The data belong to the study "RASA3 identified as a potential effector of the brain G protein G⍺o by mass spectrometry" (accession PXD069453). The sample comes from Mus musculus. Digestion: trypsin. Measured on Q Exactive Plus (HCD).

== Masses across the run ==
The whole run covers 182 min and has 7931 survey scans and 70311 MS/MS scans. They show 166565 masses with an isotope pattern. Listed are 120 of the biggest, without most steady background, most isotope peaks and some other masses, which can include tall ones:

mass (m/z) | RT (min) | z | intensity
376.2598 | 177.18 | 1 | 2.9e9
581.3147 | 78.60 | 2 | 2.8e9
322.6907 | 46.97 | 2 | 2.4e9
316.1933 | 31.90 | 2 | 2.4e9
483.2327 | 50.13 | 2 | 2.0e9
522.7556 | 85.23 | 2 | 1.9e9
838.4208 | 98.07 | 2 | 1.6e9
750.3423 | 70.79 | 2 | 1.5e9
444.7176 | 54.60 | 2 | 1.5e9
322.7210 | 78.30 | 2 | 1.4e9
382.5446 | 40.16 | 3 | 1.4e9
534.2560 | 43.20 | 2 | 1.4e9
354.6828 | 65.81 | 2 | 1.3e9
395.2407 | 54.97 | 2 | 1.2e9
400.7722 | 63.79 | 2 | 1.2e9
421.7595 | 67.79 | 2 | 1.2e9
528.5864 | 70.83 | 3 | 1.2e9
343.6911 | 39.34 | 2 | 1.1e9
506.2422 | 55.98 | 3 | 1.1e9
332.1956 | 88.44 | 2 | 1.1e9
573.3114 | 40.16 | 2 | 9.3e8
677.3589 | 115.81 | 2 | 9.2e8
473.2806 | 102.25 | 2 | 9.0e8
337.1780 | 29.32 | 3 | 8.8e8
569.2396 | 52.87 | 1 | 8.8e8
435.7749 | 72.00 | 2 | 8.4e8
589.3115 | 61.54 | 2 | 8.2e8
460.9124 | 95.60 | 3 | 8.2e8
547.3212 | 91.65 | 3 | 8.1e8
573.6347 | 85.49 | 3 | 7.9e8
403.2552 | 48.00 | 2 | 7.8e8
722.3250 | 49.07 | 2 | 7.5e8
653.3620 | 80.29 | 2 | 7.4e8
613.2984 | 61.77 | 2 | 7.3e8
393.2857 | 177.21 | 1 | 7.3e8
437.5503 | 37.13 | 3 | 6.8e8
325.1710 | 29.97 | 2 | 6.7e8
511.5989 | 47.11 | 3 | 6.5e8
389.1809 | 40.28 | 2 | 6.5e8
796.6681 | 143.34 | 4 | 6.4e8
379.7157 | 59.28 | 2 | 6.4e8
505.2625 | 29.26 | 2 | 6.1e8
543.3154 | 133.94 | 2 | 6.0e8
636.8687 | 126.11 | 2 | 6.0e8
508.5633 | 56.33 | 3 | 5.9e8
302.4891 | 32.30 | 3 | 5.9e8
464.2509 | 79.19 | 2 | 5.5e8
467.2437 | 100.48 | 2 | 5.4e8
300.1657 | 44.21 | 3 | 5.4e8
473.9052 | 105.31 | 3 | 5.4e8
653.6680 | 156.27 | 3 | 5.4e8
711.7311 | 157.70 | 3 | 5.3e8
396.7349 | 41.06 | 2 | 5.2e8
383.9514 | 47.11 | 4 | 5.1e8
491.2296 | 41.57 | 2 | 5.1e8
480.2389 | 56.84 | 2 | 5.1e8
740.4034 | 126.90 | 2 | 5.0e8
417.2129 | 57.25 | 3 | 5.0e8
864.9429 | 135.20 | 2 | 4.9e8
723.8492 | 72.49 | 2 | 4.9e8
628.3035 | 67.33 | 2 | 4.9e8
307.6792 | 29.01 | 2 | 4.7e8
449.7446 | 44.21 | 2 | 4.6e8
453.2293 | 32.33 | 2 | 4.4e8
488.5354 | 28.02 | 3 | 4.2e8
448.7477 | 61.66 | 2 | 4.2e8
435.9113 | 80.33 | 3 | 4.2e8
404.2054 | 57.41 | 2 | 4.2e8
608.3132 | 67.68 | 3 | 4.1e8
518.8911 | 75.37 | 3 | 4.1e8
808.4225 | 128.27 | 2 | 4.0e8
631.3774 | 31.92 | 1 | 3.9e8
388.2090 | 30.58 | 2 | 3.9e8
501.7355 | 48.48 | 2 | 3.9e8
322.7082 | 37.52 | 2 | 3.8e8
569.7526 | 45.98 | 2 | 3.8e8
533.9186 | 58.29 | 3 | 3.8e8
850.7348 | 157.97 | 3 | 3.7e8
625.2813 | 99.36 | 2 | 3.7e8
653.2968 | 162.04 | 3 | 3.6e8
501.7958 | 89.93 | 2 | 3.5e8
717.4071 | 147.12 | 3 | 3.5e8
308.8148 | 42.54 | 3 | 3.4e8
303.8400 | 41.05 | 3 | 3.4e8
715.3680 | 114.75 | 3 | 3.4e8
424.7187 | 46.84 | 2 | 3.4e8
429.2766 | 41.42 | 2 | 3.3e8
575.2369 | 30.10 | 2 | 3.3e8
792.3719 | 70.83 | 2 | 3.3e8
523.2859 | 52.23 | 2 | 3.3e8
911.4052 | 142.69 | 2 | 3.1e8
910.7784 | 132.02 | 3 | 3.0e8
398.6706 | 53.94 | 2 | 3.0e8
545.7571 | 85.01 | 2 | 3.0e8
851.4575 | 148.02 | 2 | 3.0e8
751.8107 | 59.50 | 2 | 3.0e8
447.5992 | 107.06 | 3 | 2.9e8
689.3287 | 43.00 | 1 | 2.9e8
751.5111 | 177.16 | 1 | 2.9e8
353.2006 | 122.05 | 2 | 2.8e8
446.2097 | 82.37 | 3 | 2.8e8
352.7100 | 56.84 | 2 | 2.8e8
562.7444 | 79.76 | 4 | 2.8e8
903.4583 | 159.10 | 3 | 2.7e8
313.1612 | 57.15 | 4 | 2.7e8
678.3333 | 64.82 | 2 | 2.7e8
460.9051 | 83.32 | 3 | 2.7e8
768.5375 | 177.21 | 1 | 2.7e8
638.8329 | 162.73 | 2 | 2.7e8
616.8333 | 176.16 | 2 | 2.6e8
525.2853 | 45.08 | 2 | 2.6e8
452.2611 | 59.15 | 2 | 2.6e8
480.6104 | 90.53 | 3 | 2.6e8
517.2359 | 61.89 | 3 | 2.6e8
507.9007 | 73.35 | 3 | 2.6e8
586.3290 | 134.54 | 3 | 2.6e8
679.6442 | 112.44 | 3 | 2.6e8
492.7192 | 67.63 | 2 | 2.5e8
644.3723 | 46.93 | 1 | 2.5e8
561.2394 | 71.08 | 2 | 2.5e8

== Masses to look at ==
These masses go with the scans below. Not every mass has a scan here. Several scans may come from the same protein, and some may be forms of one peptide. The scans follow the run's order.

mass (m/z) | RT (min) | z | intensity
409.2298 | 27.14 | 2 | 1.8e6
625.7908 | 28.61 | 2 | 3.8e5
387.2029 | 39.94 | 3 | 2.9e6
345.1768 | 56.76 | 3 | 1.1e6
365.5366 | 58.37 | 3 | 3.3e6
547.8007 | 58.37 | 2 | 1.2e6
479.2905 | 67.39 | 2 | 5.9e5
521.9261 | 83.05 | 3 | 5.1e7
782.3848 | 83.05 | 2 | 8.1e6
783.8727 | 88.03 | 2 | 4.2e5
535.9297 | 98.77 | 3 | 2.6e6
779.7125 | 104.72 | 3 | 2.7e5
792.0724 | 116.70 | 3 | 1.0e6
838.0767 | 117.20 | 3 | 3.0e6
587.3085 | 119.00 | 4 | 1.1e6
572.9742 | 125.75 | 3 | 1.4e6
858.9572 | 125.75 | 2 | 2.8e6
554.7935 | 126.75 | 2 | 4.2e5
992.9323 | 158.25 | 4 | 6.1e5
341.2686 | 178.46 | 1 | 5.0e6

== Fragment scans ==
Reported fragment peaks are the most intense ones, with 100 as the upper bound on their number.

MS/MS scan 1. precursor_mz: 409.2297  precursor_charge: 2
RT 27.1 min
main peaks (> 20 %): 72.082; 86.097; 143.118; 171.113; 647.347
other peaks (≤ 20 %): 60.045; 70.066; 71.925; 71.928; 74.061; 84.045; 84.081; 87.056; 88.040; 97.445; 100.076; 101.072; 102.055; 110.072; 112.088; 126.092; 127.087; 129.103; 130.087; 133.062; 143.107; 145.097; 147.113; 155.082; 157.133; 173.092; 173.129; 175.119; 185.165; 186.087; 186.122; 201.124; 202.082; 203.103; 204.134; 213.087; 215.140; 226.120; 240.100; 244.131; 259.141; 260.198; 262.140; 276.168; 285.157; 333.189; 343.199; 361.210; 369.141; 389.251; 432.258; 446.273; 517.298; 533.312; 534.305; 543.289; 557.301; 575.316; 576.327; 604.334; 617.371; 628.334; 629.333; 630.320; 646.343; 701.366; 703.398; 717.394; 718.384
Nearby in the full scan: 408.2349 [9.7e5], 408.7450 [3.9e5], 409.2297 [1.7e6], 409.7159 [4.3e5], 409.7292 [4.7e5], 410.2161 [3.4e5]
Suggested sequence: VANSGITR (99%)
Fragment annotation: 60.045 = immonium S, 72.082 = immonium V, 74.061 = immonium T, 86.097 = immonium L/I, 87.056 = immonium N, 112.088 = immonium R-NH3, 143.118 = a2, 171.113 = b2, 175.119 = y1, 186.087 = int AN, 202.082 = int NS, 215.140 = int IT, 259.141 = y2-NH3, 276.168 = y2, 285.157 = b3, 389.251 = y3, 446.273 = y4, 533.312 = y5, 629.333 = y6-H2O, 630.320 = y6-NH3, 647.347 = y6, 701.366 = y7-NH3, 718.384 = y7

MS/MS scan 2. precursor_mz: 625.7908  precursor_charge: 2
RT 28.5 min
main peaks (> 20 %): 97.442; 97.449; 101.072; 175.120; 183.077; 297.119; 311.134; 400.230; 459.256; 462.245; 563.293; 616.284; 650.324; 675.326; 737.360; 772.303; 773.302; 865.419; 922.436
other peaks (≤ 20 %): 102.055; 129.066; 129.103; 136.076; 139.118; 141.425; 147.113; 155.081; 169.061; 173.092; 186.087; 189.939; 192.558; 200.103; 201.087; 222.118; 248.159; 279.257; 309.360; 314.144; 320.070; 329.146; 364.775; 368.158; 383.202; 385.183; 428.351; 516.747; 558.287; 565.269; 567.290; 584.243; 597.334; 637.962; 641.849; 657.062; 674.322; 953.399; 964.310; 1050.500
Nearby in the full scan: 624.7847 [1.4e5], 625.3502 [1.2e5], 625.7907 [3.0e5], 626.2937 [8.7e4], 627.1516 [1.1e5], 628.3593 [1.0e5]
Suggested sequence: EAQGQSSYPQR (99%)
Fragment annotation: 101.072 = immonium Q, 102.055 = a1, 136.076 = immonium Y, 173.092 = a2, 175.120 = y1, 183.077 = b2-H2O, 186.087 = int QG, 200.103 = int AQ, 201.087 = b2, 311.134 = b3-H2O, 314.144 = int QGQ, 329.146 = b3, 368.158 = b4-H2O, 383.202 = y3-NH3, 385.183 = int AQGQ, 400.230 = y3, 516.747 = y9-H2O²⁺, 563.293 = y4, 650.324 = y5, 737.360 = y6, 865.419 = y7, 922.436 = y8, 1050.500 = y9

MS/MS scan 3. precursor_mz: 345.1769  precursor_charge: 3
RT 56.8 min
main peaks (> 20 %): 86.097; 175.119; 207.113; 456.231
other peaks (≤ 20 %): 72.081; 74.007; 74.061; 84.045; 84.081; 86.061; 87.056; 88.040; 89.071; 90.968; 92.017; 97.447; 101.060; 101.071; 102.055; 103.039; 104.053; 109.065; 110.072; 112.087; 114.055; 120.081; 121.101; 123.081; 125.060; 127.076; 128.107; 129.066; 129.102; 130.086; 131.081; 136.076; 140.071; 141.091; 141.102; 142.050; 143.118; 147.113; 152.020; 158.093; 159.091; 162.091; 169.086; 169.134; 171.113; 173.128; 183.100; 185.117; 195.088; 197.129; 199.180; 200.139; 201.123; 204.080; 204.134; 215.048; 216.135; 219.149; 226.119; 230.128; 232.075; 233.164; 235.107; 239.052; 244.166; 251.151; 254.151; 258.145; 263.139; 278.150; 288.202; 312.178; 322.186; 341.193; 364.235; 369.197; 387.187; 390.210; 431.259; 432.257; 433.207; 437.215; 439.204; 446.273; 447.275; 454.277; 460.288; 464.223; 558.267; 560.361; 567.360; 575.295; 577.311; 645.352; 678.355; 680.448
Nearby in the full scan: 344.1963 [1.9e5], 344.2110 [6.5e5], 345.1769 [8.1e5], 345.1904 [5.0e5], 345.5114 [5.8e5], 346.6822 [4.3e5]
Suggested sequence: TTNVVEENK (25%); alternatively anything else (75%)
Fragment annotation: 72.081 = immonium V, 74.061 = y1²⁺, 84.045 = immonium E-H2O, 84.081 = immonium K-NH3, 87.056 = immonium N, 102.055 = immonium E, 129.102 = y1-H2O, 130.086 = y1-NH3, 131.081 = y2²⁺, 147.113 = y1

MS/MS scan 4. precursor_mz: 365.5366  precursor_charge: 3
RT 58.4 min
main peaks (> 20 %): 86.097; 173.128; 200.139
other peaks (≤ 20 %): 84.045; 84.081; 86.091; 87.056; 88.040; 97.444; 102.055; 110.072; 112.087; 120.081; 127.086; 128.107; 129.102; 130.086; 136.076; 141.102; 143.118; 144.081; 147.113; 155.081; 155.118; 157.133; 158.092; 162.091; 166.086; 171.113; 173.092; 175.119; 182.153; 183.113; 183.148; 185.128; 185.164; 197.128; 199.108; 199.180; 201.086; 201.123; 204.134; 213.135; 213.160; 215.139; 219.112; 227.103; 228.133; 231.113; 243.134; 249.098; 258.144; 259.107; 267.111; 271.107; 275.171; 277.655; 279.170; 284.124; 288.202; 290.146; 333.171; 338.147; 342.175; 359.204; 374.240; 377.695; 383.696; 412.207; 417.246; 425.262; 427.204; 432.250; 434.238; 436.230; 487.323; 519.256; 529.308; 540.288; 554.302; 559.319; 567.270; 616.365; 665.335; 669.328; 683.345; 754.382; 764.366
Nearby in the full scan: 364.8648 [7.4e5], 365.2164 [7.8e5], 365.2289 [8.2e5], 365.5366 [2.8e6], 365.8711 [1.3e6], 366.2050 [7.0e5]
Suggested sequence: NIIAEHEIR (99%)
Fragment annotation: 84.045 = immonium E-H2O, 86.097 = immonium L/I, 87.056 = a1, 102.055 = immonium E, 110.072 = immonium H, 112.087 = immonium R-NH3, 157.133 = int IA-CO, 158.092 = y1-NH3, 173.092 = int AE-CO, 175.119 = y1, 185.128 = int IA, 200.139 = a2, 201.086 = int AE, 215.139 = int EI-CO, 228.133 = b2, 243.134 = int EI, 277.655 = y4²⁺, 288.202 = y2, 333.171 = y5-H2O²⁺, 338.147 = int AEH, 342.175 = y5²⁺, 377.695 = y6²⁺, 417.246 = y3, 434.238 = y7²⁺, 554.302 = y4, 665.335 = y5-H2O, 683.345 = y5, 754.382 = y6

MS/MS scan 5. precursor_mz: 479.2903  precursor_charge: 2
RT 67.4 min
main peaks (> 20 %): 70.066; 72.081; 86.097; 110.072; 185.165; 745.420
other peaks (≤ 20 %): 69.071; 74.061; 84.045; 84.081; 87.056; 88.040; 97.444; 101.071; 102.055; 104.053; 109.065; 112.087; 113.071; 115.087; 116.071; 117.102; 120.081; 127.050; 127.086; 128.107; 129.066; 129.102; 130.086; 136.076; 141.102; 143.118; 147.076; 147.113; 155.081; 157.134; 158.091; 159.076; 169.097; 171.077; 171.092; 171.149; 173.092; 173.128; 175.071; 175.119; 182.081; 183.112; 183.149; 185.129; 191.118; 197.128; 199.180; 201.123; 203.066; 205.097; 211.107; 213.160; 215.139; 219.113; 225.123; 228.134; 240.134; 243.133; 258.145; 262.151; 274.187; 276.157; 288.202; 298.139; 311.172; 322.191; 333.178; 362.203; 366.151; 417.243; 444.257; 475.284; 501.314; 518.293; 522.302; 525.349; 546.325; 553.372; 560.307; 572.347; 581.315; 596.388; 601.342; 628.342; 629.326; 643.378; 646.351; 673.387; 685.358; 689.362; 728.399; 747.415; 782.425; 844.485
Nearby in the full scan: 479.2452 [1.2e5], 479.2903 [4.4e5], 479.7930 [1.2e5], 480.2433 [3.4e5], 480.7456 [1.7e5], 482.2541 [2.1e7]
Suggested sequence: IVVQTELR (99%)
Fragment annotation: 72.081 = immonium V, 74.061 = immonium T, 84.045 = immonium E-H2O, 86.097 = immonium L/I, 101.071 = immonium Q, 102.055 = immonium E, 112.087 = immonium R-NH3, 158.091 = y1-NH3, 175.119 = y1, 185.165 = a2, 213.160 = b2, 215.139 = int EL-CO, 225.123 = int EL-H2O, 228.134 = int VQ, 243.133 = int EL, 288.202 = y2, 417.243 = y3, 518.293 = y4, 628.342 = y5-H2O, 629.326 = y5-NH3, 646.351 = y5, 728.399 = y6-NH3, 745.420 = y6, 844.485 = y7

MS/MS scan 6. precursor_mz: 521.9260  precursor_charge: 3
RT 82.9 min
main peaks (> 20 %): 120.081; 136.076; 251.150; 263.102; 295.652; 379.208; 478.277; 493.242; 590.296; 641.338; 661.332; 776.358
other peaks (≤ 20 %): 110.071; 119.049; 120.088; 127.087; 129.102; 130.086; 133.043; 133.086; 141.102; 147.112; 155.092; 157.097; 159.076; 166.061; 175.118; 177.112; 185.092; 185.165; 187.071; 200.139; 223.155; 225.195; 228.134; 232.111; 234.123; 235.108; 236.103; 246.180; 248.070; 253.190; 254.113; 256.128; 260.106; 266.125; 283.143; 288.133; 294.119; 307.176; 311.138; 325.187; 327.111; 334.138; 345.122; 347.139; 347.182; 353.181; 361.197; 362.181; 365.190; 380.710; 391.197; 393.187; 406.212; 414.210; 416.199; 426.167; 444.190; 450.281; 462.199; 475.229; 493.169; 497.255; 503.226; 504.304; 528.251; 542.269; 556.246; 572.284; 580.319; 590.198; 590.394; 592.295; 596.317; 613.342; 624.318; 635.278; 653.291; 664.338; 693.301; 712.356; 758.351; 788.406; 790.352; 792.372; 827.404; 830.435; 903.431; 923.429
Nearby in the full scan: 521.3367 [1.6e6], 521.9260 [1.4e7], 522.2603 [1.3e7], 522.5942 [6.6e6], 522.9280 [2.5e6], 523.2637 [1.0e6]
Suggested sequence: LHQVYFDAPSC(cam)VK (99%)
Fragment annotation: 110.071 = immonium H, 120.081 = immonium F, 129.102 = y1-H2O, 130.086 = y1-NH3, 133.043 = immonium C(cam), 136.076 = immonium Y, 147.112 = y1, 157.097 = int PS-CO, 159.076 = int DA-CO, 185.092 = int PS, 187.071 = int DA, 200.139 = int QV-CO, 223.155 = a2, 228.134 = int QV, 232.111 = int C(cam)V-CO, 235.108 = int FD-CO, 246.180 = y2, 248.070 = int SC(cam), 251.150 = b2, 256.128 = int APS, 260.106 = int C(cam)V, 263.102 = int FD, 266.125 = int HQ, 283.143 = int YF-CO, 295.652 = y5²⁺, 311.138 = int YF, 327.111 = int PSC(cam)-H2O, 334.138 = int FDA, 345.122 = int PSC(cam), 347.139 = int SC(cam)V, 361.197 = b3-H2O, 362.181 = b3-NH3, 365.190 = int HQV, 379.208 = b3, 391.197 = int QVY, 406.212 = y3, 426.167 = int YFD, 444.190 = int PSC(cam)V, 450.281 = a4, 475.229 = y4-H2O, 478.277 = b4, 493.242 = y4, 572.284 = y5-H2O, 590.296 = y5, 613.342 = a5, 624.318 = b5-NH3, 641.338 = b5, 661.332 = y6, 758.351 = y7-H2O, 776.358 = y7, 788.406 = b6, 903.431 = b7, 923.429 = y8

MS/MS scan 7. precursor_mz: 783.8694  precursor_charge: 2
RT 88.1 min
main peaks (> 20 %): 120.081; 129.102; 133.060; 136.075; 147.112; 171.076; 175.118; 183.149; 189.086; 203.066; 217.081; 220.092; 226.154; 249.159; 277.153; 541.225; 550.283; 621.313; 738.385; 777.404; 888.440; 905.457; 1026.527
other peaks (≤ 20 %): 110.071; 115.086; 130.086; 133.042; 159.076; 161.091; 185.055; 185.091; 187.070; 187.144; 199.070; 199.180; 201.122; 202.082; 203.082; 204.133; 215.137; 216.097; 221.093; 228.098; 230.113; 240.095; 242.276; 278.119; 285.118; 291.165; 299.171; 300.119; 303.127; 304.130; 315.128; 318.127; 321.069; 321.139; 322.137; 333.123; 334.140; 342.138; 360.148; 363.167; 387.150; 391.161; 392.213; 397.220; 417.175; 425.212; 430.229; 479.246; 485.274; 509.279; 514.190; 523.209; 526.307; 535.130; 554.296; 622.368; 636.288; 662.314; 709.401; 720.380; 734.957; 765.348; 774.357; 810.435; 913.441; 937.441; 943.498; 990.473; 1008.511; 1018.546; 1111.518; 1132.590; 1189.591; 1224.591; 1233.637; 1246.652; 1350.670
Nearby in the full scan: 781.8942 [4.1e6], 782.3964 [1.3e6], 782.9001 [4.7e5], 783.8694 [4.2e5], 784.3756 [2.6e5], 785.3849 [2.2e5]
Suggested sequence: SETSPKPWIYGTSN (90%)
Fragment annotation: 133.060 = y1, 136.075 = immonium Y, 189.086 = a2, 199.070 = b2-H2O, 202.082 = y2-H2O, 203.066 = y2-NH3, 217.081 = b2, 220.092 = y2, 221.093 = y2 M+1, 300.119 = b3-H2O, 303.127 = y3-H2O, 304.130 = int YGT-H2O, 318.127 = b3, 321.139 = y3, 322.137 = int YGT, 360.148 = y4-H2O, 387.150 = b4-H2O, 397.220 = int PWI, 523.209 = y5-H2O, 541.225 = y5, 622.368 = int PKPWI, 913.441 = b8, 937.441 = y8, 1008.511 = b9-H2O, 1026.527 = b9, 1189.591 = b10, 1350.670 = y12

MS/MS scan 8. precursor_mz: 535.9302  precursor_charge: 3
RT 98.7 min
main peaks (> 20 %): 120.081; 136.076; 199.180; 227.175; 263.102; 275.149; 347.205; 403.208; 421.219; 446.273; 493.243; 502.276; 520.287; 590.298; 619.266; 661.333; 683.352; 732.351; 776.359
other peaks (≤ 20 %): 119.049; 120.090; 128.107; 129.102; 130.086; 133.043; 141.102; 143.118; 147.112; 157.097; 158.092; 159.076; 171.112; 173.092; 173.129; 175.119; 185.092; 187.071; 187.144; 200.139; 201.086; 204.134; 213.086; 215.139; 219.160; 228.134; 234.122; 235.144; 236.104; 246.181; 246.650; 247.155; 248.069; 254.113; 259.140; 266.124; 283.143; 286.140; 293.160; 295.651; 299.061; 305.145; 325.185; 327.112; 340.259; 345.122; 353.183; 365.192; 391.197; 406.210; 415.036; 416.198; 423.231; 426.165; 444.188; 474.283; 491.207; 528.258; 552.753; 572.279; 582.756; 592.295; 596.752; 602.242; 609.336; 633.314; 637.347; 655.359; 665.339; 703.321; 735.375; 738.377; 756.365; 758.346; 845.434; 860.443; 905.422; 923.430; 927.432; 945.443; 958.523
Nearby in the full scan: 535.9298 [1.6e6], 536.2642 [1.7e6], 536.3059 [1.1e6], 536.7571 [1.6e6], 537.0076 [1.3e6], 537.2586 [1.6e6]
Compared with scan 6, the neutral mass is about 42.01 Da heavier. The peaks in common include that scan's y2, y3, y4, y5, y5²⁺, y6, y7 and y8. Moved by the same mass: scan 6's b2 to 293.160, b3 to 421.219, b4 to 520.287, b5 to 683.352, b7 to 945.443.
Suggested sequence: (ac)-LHQVYFDAPSC(cam)VK (80%); alternatively anything else (20%)
Fragment annotation: 120.081 = immonium F, 128.107 = a1, 129.102 = y1-H2O, 130.086 = y1-NH3, 133.043 = immonium C(cam), 136.076 = immonium Y, 147.112 = y1, 157.097 = int PS-CO, 159.076 = int DA-CO, 185.092 = int PS, 187.071 = int DA, 200.139 = int QV-CO, 228.134 = int QV, 246.181 = y2, 248.069 = int SC(cam), 263.102 = int FD, 266.124 = int HQ, 275.149 = b2-H2O, 293.160 = b2, 295.651 = y5²⁺, 327.112 = int PSC(cam)-H2O, 345.122 = int PSC(cam), 365.192 = int HQV, 391.197 = int QVY, 403.208 = b3-H2O, 406.210 = y3, 421.219 = b3, 426.165 = int YFD, 444.188 = int PSC(cam)V, 493.243 = y4, 502.276 = b4-H2O, 520.287 = b4, 528.258 = int HQVY, 572.279 = y5-H2O, 590.298 = y5, 655.359 = a5, 661.333 = y6, 665.339 = b5-H2O, 683.352 = b5, 758.346 = y7-H2O, 776.359 = y7, 905.422 = y8-H2O, 923.430 = y8, 927.432 = b7-H2O, 945.443 = b7

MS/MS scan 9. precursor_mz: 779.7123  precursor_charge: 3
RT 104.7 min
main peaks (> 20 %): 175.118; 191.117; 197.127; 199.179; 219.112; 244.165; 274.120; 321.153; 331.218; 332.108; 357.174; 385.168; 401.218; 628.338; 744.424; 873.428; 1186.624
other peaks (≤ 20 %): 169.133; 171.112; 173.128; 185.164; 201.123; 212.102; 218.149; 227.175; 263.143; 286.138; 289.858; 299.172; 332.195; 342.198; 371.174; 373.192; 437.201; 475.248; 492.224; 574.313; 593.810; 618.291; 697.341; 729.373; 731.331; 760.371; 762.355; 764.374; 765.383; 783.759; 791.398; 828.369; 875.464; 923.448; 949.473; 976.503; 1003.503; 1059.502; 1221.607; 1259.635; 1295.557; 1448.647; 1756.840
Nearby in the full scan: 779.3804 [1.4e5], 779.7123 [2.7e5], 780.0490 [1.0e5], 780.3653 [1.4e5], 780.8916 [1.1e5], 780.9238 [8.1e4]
Suggested sequence: unknown

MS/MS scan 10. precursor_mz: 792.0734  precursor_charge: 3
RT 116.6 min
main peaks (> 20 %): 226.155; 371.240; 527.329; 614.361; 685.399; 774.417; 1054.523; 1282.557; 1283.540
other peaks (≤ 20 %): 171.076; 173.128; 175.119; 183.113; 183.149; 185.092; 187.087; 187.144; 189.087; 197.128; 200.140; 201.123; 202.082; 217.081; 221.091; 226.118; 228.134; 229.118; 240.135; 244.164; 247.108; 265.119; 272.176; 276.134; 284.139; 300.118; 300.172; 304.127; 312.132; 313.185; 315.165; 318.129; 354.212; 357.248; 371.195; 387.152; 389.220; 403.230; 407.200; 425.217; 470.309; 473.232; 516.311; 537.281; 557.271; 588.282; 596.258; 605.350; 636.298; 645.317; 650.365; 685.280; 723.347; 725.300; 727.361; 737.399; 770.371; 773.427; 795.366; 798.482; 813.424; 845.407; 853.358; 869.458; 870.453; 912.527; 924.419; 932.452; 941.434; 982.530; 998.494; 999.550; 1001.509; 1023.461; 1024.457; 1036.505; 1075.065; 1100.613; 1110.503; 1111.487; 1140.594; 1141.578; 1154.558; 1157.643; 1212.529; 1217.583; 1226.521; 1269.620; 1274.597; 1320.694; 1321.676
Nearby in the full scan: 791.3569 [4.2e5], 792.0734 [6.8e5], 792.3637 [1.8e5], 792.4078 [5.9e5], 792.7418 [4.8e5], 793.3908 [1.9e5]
Suggested sequence: SETSPK(fo)PWIYGTSNLASGVPVR (65%); alternatively SETS(fo)PKPWIYGTSNLASGVPVR (5%); alternatively anything else (30%)
The peaks do not settle the modification site.
Fragment annotation, taking the likeliest candidate: 175.119 = y1, 185.092 = int SP, 189.087 = a2, 197.128 = int VP, 200.140 = int NL-CO, 202.082 = int SN, 217.081 = b2, 221.091 = int YG, 228.134 = int NL, 272.176 = int WI-CO, 284.139 = int PW, 300.118 = b3-H2O, 300.172 = int WI, 315.165 = int SNL, 318.129 = b3, 354.212 = y3-NH3, 371.240 = y3, 387.152 = b4-H2O, 470.309 = y4, 527.329 = y5, 537.281 = int PK(fo)PW, 614.361 = y6, 650.365 = int PK(fo)PWI, 685.399 = y7, 798.482 = y8, 813.424 = int PK(fo)PWIY, 845.407 = b15²⁺, 912.527 = y9, 924.419 = b8-NH3, 941.434 = b8, 982.530 = y10-NH3, 999.550 = y10, 1036.505 = b9-H2O, 1054.523 = b9, 1100.613 = y11, 1140.594 = y12-NH3, 1217.583 = b10, 1274.597 = b11, 1320.694 = y13

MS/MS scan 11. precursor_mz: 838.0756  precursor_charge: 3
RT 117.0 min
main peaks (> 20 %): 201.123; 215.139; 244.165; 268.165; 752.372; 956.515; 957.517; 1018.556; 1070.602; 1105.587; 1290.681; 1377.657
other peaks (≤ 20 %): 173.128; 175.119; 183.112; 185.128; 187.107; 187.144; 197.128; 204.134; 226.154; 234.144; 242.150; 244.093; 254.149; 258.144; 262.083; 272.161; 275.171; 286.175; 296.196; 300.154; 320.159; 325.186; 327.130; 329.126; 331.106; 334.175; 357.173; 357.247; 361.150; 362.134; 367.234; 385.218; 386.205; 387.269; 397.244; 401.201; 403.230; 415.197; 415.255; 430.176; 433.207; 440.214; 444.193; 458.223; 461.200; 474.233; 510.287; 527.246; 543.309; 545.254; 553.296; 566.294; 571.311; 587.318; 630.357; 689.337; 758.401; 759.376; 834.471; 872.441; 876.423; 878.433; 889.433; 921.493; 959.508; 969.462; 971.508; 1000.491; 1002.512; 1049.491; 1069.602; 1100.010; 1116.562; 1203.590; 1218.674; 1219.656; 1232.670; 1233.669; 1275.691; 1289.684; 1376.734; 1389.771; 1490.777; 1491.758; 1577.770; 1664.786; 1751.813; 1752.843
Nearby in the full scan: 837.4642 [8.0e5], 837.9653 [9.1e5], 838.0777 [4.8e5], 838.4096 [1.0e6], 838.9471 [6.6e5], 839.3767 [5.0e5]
Suggested sequence: VTITC(cam)SVSSSISSSNLHWYQQK (99%)
Fragment annotation: 173.128 = a2, 183.112 = b2-H2O, 201.123 = b2, 258.144 = y2-NH3, 275.171 = y2, 296.196 = b3-H2O, 385.218 = y3-H2O, 386.205 = y3-NH3, 397.244 = b4-H2O, 403.230 = y3, 415.255 = b4, 566.294 = y4, 689.337 = y11²⁺, 752.372 = y5, 876.423 = y15²⁺, 889.433 = y6, 969.462 = y17²⁺, 1002.512 = y7, 1049.491 = y18²⁺, 1100.010 = y19²⁺, 1116.562 = y8, 1203.590 = y9, 1377.657 = y11, 1577.770 = y13, 1664.786 = y14, 1751.813 = y15

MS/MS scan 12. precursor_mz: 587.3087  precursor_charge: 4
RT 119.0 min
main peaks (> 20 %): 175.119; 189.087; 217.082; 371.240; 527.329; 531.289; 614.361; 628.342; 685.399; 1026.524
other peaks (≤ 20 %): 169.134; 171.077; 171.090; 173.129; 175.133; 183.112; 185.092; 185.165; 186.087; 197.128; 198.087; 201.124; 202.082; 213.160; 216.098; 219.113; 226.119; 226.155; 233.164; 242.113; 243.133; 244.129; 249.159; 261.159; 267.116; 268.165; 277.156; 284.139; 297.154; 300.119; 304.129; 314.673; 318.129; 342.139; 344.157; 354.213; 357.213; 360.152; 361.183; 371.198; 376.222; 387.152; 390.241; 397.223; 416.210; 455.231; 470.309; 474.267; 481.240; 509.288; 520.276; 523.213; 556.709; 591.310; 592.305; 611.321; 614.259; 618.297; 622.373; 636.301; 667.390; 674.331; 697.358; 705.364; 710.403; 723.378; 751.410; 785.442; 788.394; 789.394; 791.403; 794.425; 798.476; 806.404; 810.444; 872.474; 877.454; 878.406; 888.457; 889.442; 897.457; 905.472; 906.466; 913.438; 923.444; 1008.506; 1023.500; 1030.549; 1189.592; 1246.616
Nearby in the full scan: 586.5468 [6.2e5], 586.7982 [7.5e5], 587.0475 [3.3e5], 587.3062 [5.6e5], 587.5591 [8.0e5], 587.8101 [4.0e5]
Compared with scan 7, the neutral mass is about 779.48 Da heavier. Recurring here: scan 7's b2, b3, b8, b9 and b10.
Suggested sequence: SETSPKPWIYGTSNLASGVPVR (99%)
Fragment annotation: 169.134 = int VP-CO, 175.119 = y1, 185.092 = int SP, 189.087 = a2, 197.128 = int VP, 198.087 = int ASG-H2O, 202.082 = int SN, 216.098 = int ASG, 217.082 = b2, 226.119 = int SGV-H2O, 226.155 = int PK, 244.129 = int SGV, 249.159 = int IY-CO, 277.156 = int IY, 284.139 = int PW, 300.119 = b3-H2O, 318.129 = b3, 354.213 = y3-NH3, 360.152 = int GTSN, 371.240 = y3, 387.152 = b4-H2O, 397.223 = int PWI, 416.210 = int TSNL, 470.309 = y4, 509.288 = int PKPW, 527.329 = y5, 614.361 = y6, 622.373 = int PKPWI, 667.390 = y7-H2O, 674.331 = b12²⁺, 685.399 = y7, 798.476 = y8, 913.438 = b8, 1008.506 = b9-H2O, 1026.524 = b9, 1189.592 = b10, 1246.616 = b11

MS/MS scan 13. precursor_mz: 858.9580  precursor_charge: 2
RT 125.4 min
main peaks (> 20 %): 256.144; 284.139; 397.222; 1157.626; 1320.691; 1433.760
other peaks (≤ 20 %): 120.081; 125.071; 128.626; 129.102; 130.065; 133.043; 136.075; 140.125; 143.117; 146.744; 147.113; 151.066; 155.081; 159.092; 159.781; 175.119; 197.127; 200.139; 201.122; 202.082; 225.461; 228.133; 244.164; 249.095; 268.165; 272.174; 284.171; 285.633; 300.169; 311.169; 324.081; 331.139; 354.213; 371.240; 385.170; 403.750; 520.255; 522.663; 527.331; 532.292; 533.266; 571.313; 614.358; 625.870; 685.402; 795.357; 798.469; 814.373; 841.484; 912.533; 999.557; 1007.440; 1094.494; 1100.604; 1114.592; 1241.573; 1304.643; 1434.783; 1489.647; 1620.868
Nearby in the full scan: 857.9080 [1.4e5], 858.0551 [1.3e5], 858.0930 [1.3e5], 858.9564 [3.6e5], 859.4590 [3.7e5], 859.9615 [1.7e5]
Against scan 12, the neutral mass is about 629.30 Da lighter. Shared peaks include scan 12's y1, y3, y5, y6 and y7. Moved by the same mass: that scan's b8 to 284.139 (b2 here), b9 to 397.222 (b3 here).
Suggested sequence: PWIYGTSNLASGVPVR (99%)
Fragment annotation: 136.075 = immonium Y, 159.092 = immonium W, 175.119 = y1, 197.127 = int VP, 200.139 = int NL-CO, 202.082 = int SN, 228.133 = int NL, 256.144 = a2, 272.174 = int WI-CO, 284.139 = b2, 300.169 = int WI, 354.213 = y3-NH3, 371.240 = y3, 397.222 = b3, 520.255 = int WIYG, 527.331 = y5, 614.358 = y6, 685.402 = y7, 912.533 = y9, 999.557 = y10, 1100.604 = y11, 1157.626 = y12, 1320.691 = y13, 1433.760 = y14

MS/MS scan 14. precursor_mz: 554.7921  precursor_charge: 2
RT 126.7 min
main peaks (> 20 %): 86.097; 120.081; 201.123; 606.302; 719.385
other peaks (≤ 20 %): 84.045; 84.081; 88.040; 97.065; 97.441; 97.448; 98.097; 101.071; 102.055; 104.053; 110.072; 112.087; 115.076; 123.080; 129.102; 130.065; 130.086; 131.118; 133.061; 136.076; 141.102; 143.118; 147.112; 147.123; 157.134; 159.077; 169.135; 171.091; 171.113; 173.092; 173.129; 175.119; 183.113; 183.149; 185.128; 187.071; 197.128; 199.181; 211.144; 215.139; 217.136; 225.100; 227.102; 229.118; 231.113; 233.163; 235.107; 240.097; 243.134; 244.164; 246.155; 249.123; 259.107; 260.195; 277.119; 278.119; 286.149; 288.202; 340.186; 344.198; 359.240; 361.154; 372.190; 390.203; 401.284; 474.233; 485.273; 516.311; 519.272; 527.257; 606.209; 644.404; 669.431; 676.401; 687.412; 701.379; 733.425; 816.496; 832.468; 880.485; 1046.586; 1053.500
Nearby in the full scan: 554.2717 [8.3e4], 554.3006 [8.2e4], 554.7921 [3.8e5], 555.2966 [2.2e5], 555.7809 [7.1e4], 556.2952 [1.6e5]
Suggested sequence: EFILSC(cam)LAR (99%)
Fragment annotation: 84.045 = immonium E-H2O, 86.097 = immonium L/I, 102.055 = a1, 112.087 = immonium R-NH3, 120.081 = immonium F, 157.134 = int LA-CO, 173.129 = int LS-CO, 175.119 = y1, 183.113 = int LS-H2O, 185.128 = int LA, 201.123 = int LS, 246.155 = y2, 249.123 = a2, 259.107 = b2-H2O, 277.119 = b2, 359.240 = y3, 361.154 = int LSC(cam), 372.190 = b3-H2O, 390.203 = b3, 485.273 = b4-H2O, 519.272 = y4, 606.302 = y5, 701.379 = y6-H2O, 719.385 = y6, 832.468 = y7

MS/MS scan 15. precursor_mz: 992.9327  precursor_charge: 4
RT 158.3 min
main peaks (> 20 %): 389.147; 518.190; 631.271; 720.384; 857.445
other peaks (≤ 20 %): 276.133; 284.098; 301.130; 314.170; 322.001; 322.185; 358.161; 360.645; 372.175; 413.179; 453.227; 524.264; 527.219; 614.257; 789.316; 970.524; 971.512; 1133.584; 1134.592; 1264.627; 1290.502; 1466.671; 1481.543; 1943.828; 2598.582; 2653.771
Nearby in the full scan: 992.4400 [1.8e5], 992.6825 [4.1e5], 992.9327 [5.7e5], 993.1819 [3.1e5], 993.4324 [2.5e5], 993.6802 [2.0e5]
Suggested sequence: no peptide assigned

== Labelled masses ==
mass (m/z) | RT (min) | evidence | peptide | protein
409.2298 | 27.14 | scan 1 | VANSGITR | Cct4
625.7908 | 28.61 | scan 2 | EAQGQSSYPQR | Rims2
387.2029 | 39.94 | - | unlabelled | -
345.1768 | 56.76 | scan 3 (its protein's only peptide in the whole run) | TTNVVEENK (only a guess) | Hmgn5, if the peptide is right (rests on one peptide)
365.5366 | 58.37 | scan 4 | NIIAEHEIR | Anks1b
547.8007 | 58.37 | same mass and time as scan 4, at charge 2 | NIIAEHEIR | Anks1b
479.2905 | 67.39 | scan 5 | IVVQTELR | Tcaf1
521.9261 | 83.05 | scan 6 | LHQVYFDAPSC(cam)VK | Syp
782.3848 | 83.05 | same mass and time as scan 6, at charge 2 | LHQVYFDAPSC(cam)VK | Syp
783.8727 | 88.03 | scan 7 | SETSPKPWIYGTSN | Igkv4-53
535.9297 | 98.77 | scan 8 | (ac)-LHQVYFDAPSC(cam)VK (uncertain) | Syp, if the peptide is right
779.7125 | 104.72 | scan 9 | unlabelled | -
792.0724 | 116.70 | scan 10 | SETSPK(fo)PWIYGTSNLASGVPVR (uncertain) | Igkv4-53, if the peptide is right
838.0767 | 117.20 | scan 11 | VTITC(cam)SVSSSISSSNLHWYQQK | Igkv4-53
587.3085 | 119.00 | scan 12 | SETSPKPWIYGTSNLASGVPVR | Igkv4-53
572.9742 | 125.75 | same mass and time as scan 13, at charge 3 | PWIYGTSNLASGVPVR | Igkv4-53
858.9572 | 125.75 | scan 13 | PWIYGTSNLASGVPVR | Igkv4-53
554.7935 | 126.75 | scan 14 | EFILSC(cam)LAR | Nrbp2
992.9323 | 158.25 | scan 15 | unlabelled | -
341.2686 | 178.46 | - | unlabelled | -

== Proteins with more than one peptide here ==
- Scans 7, 11, 12 and 13: 4 peptides of Immunoglobulin kappa variable 4-53 (Igkv4-53, A0A0G2JFC6). These scans cover residues 41-84 of its 119 residues. Scan 10 may belong here too.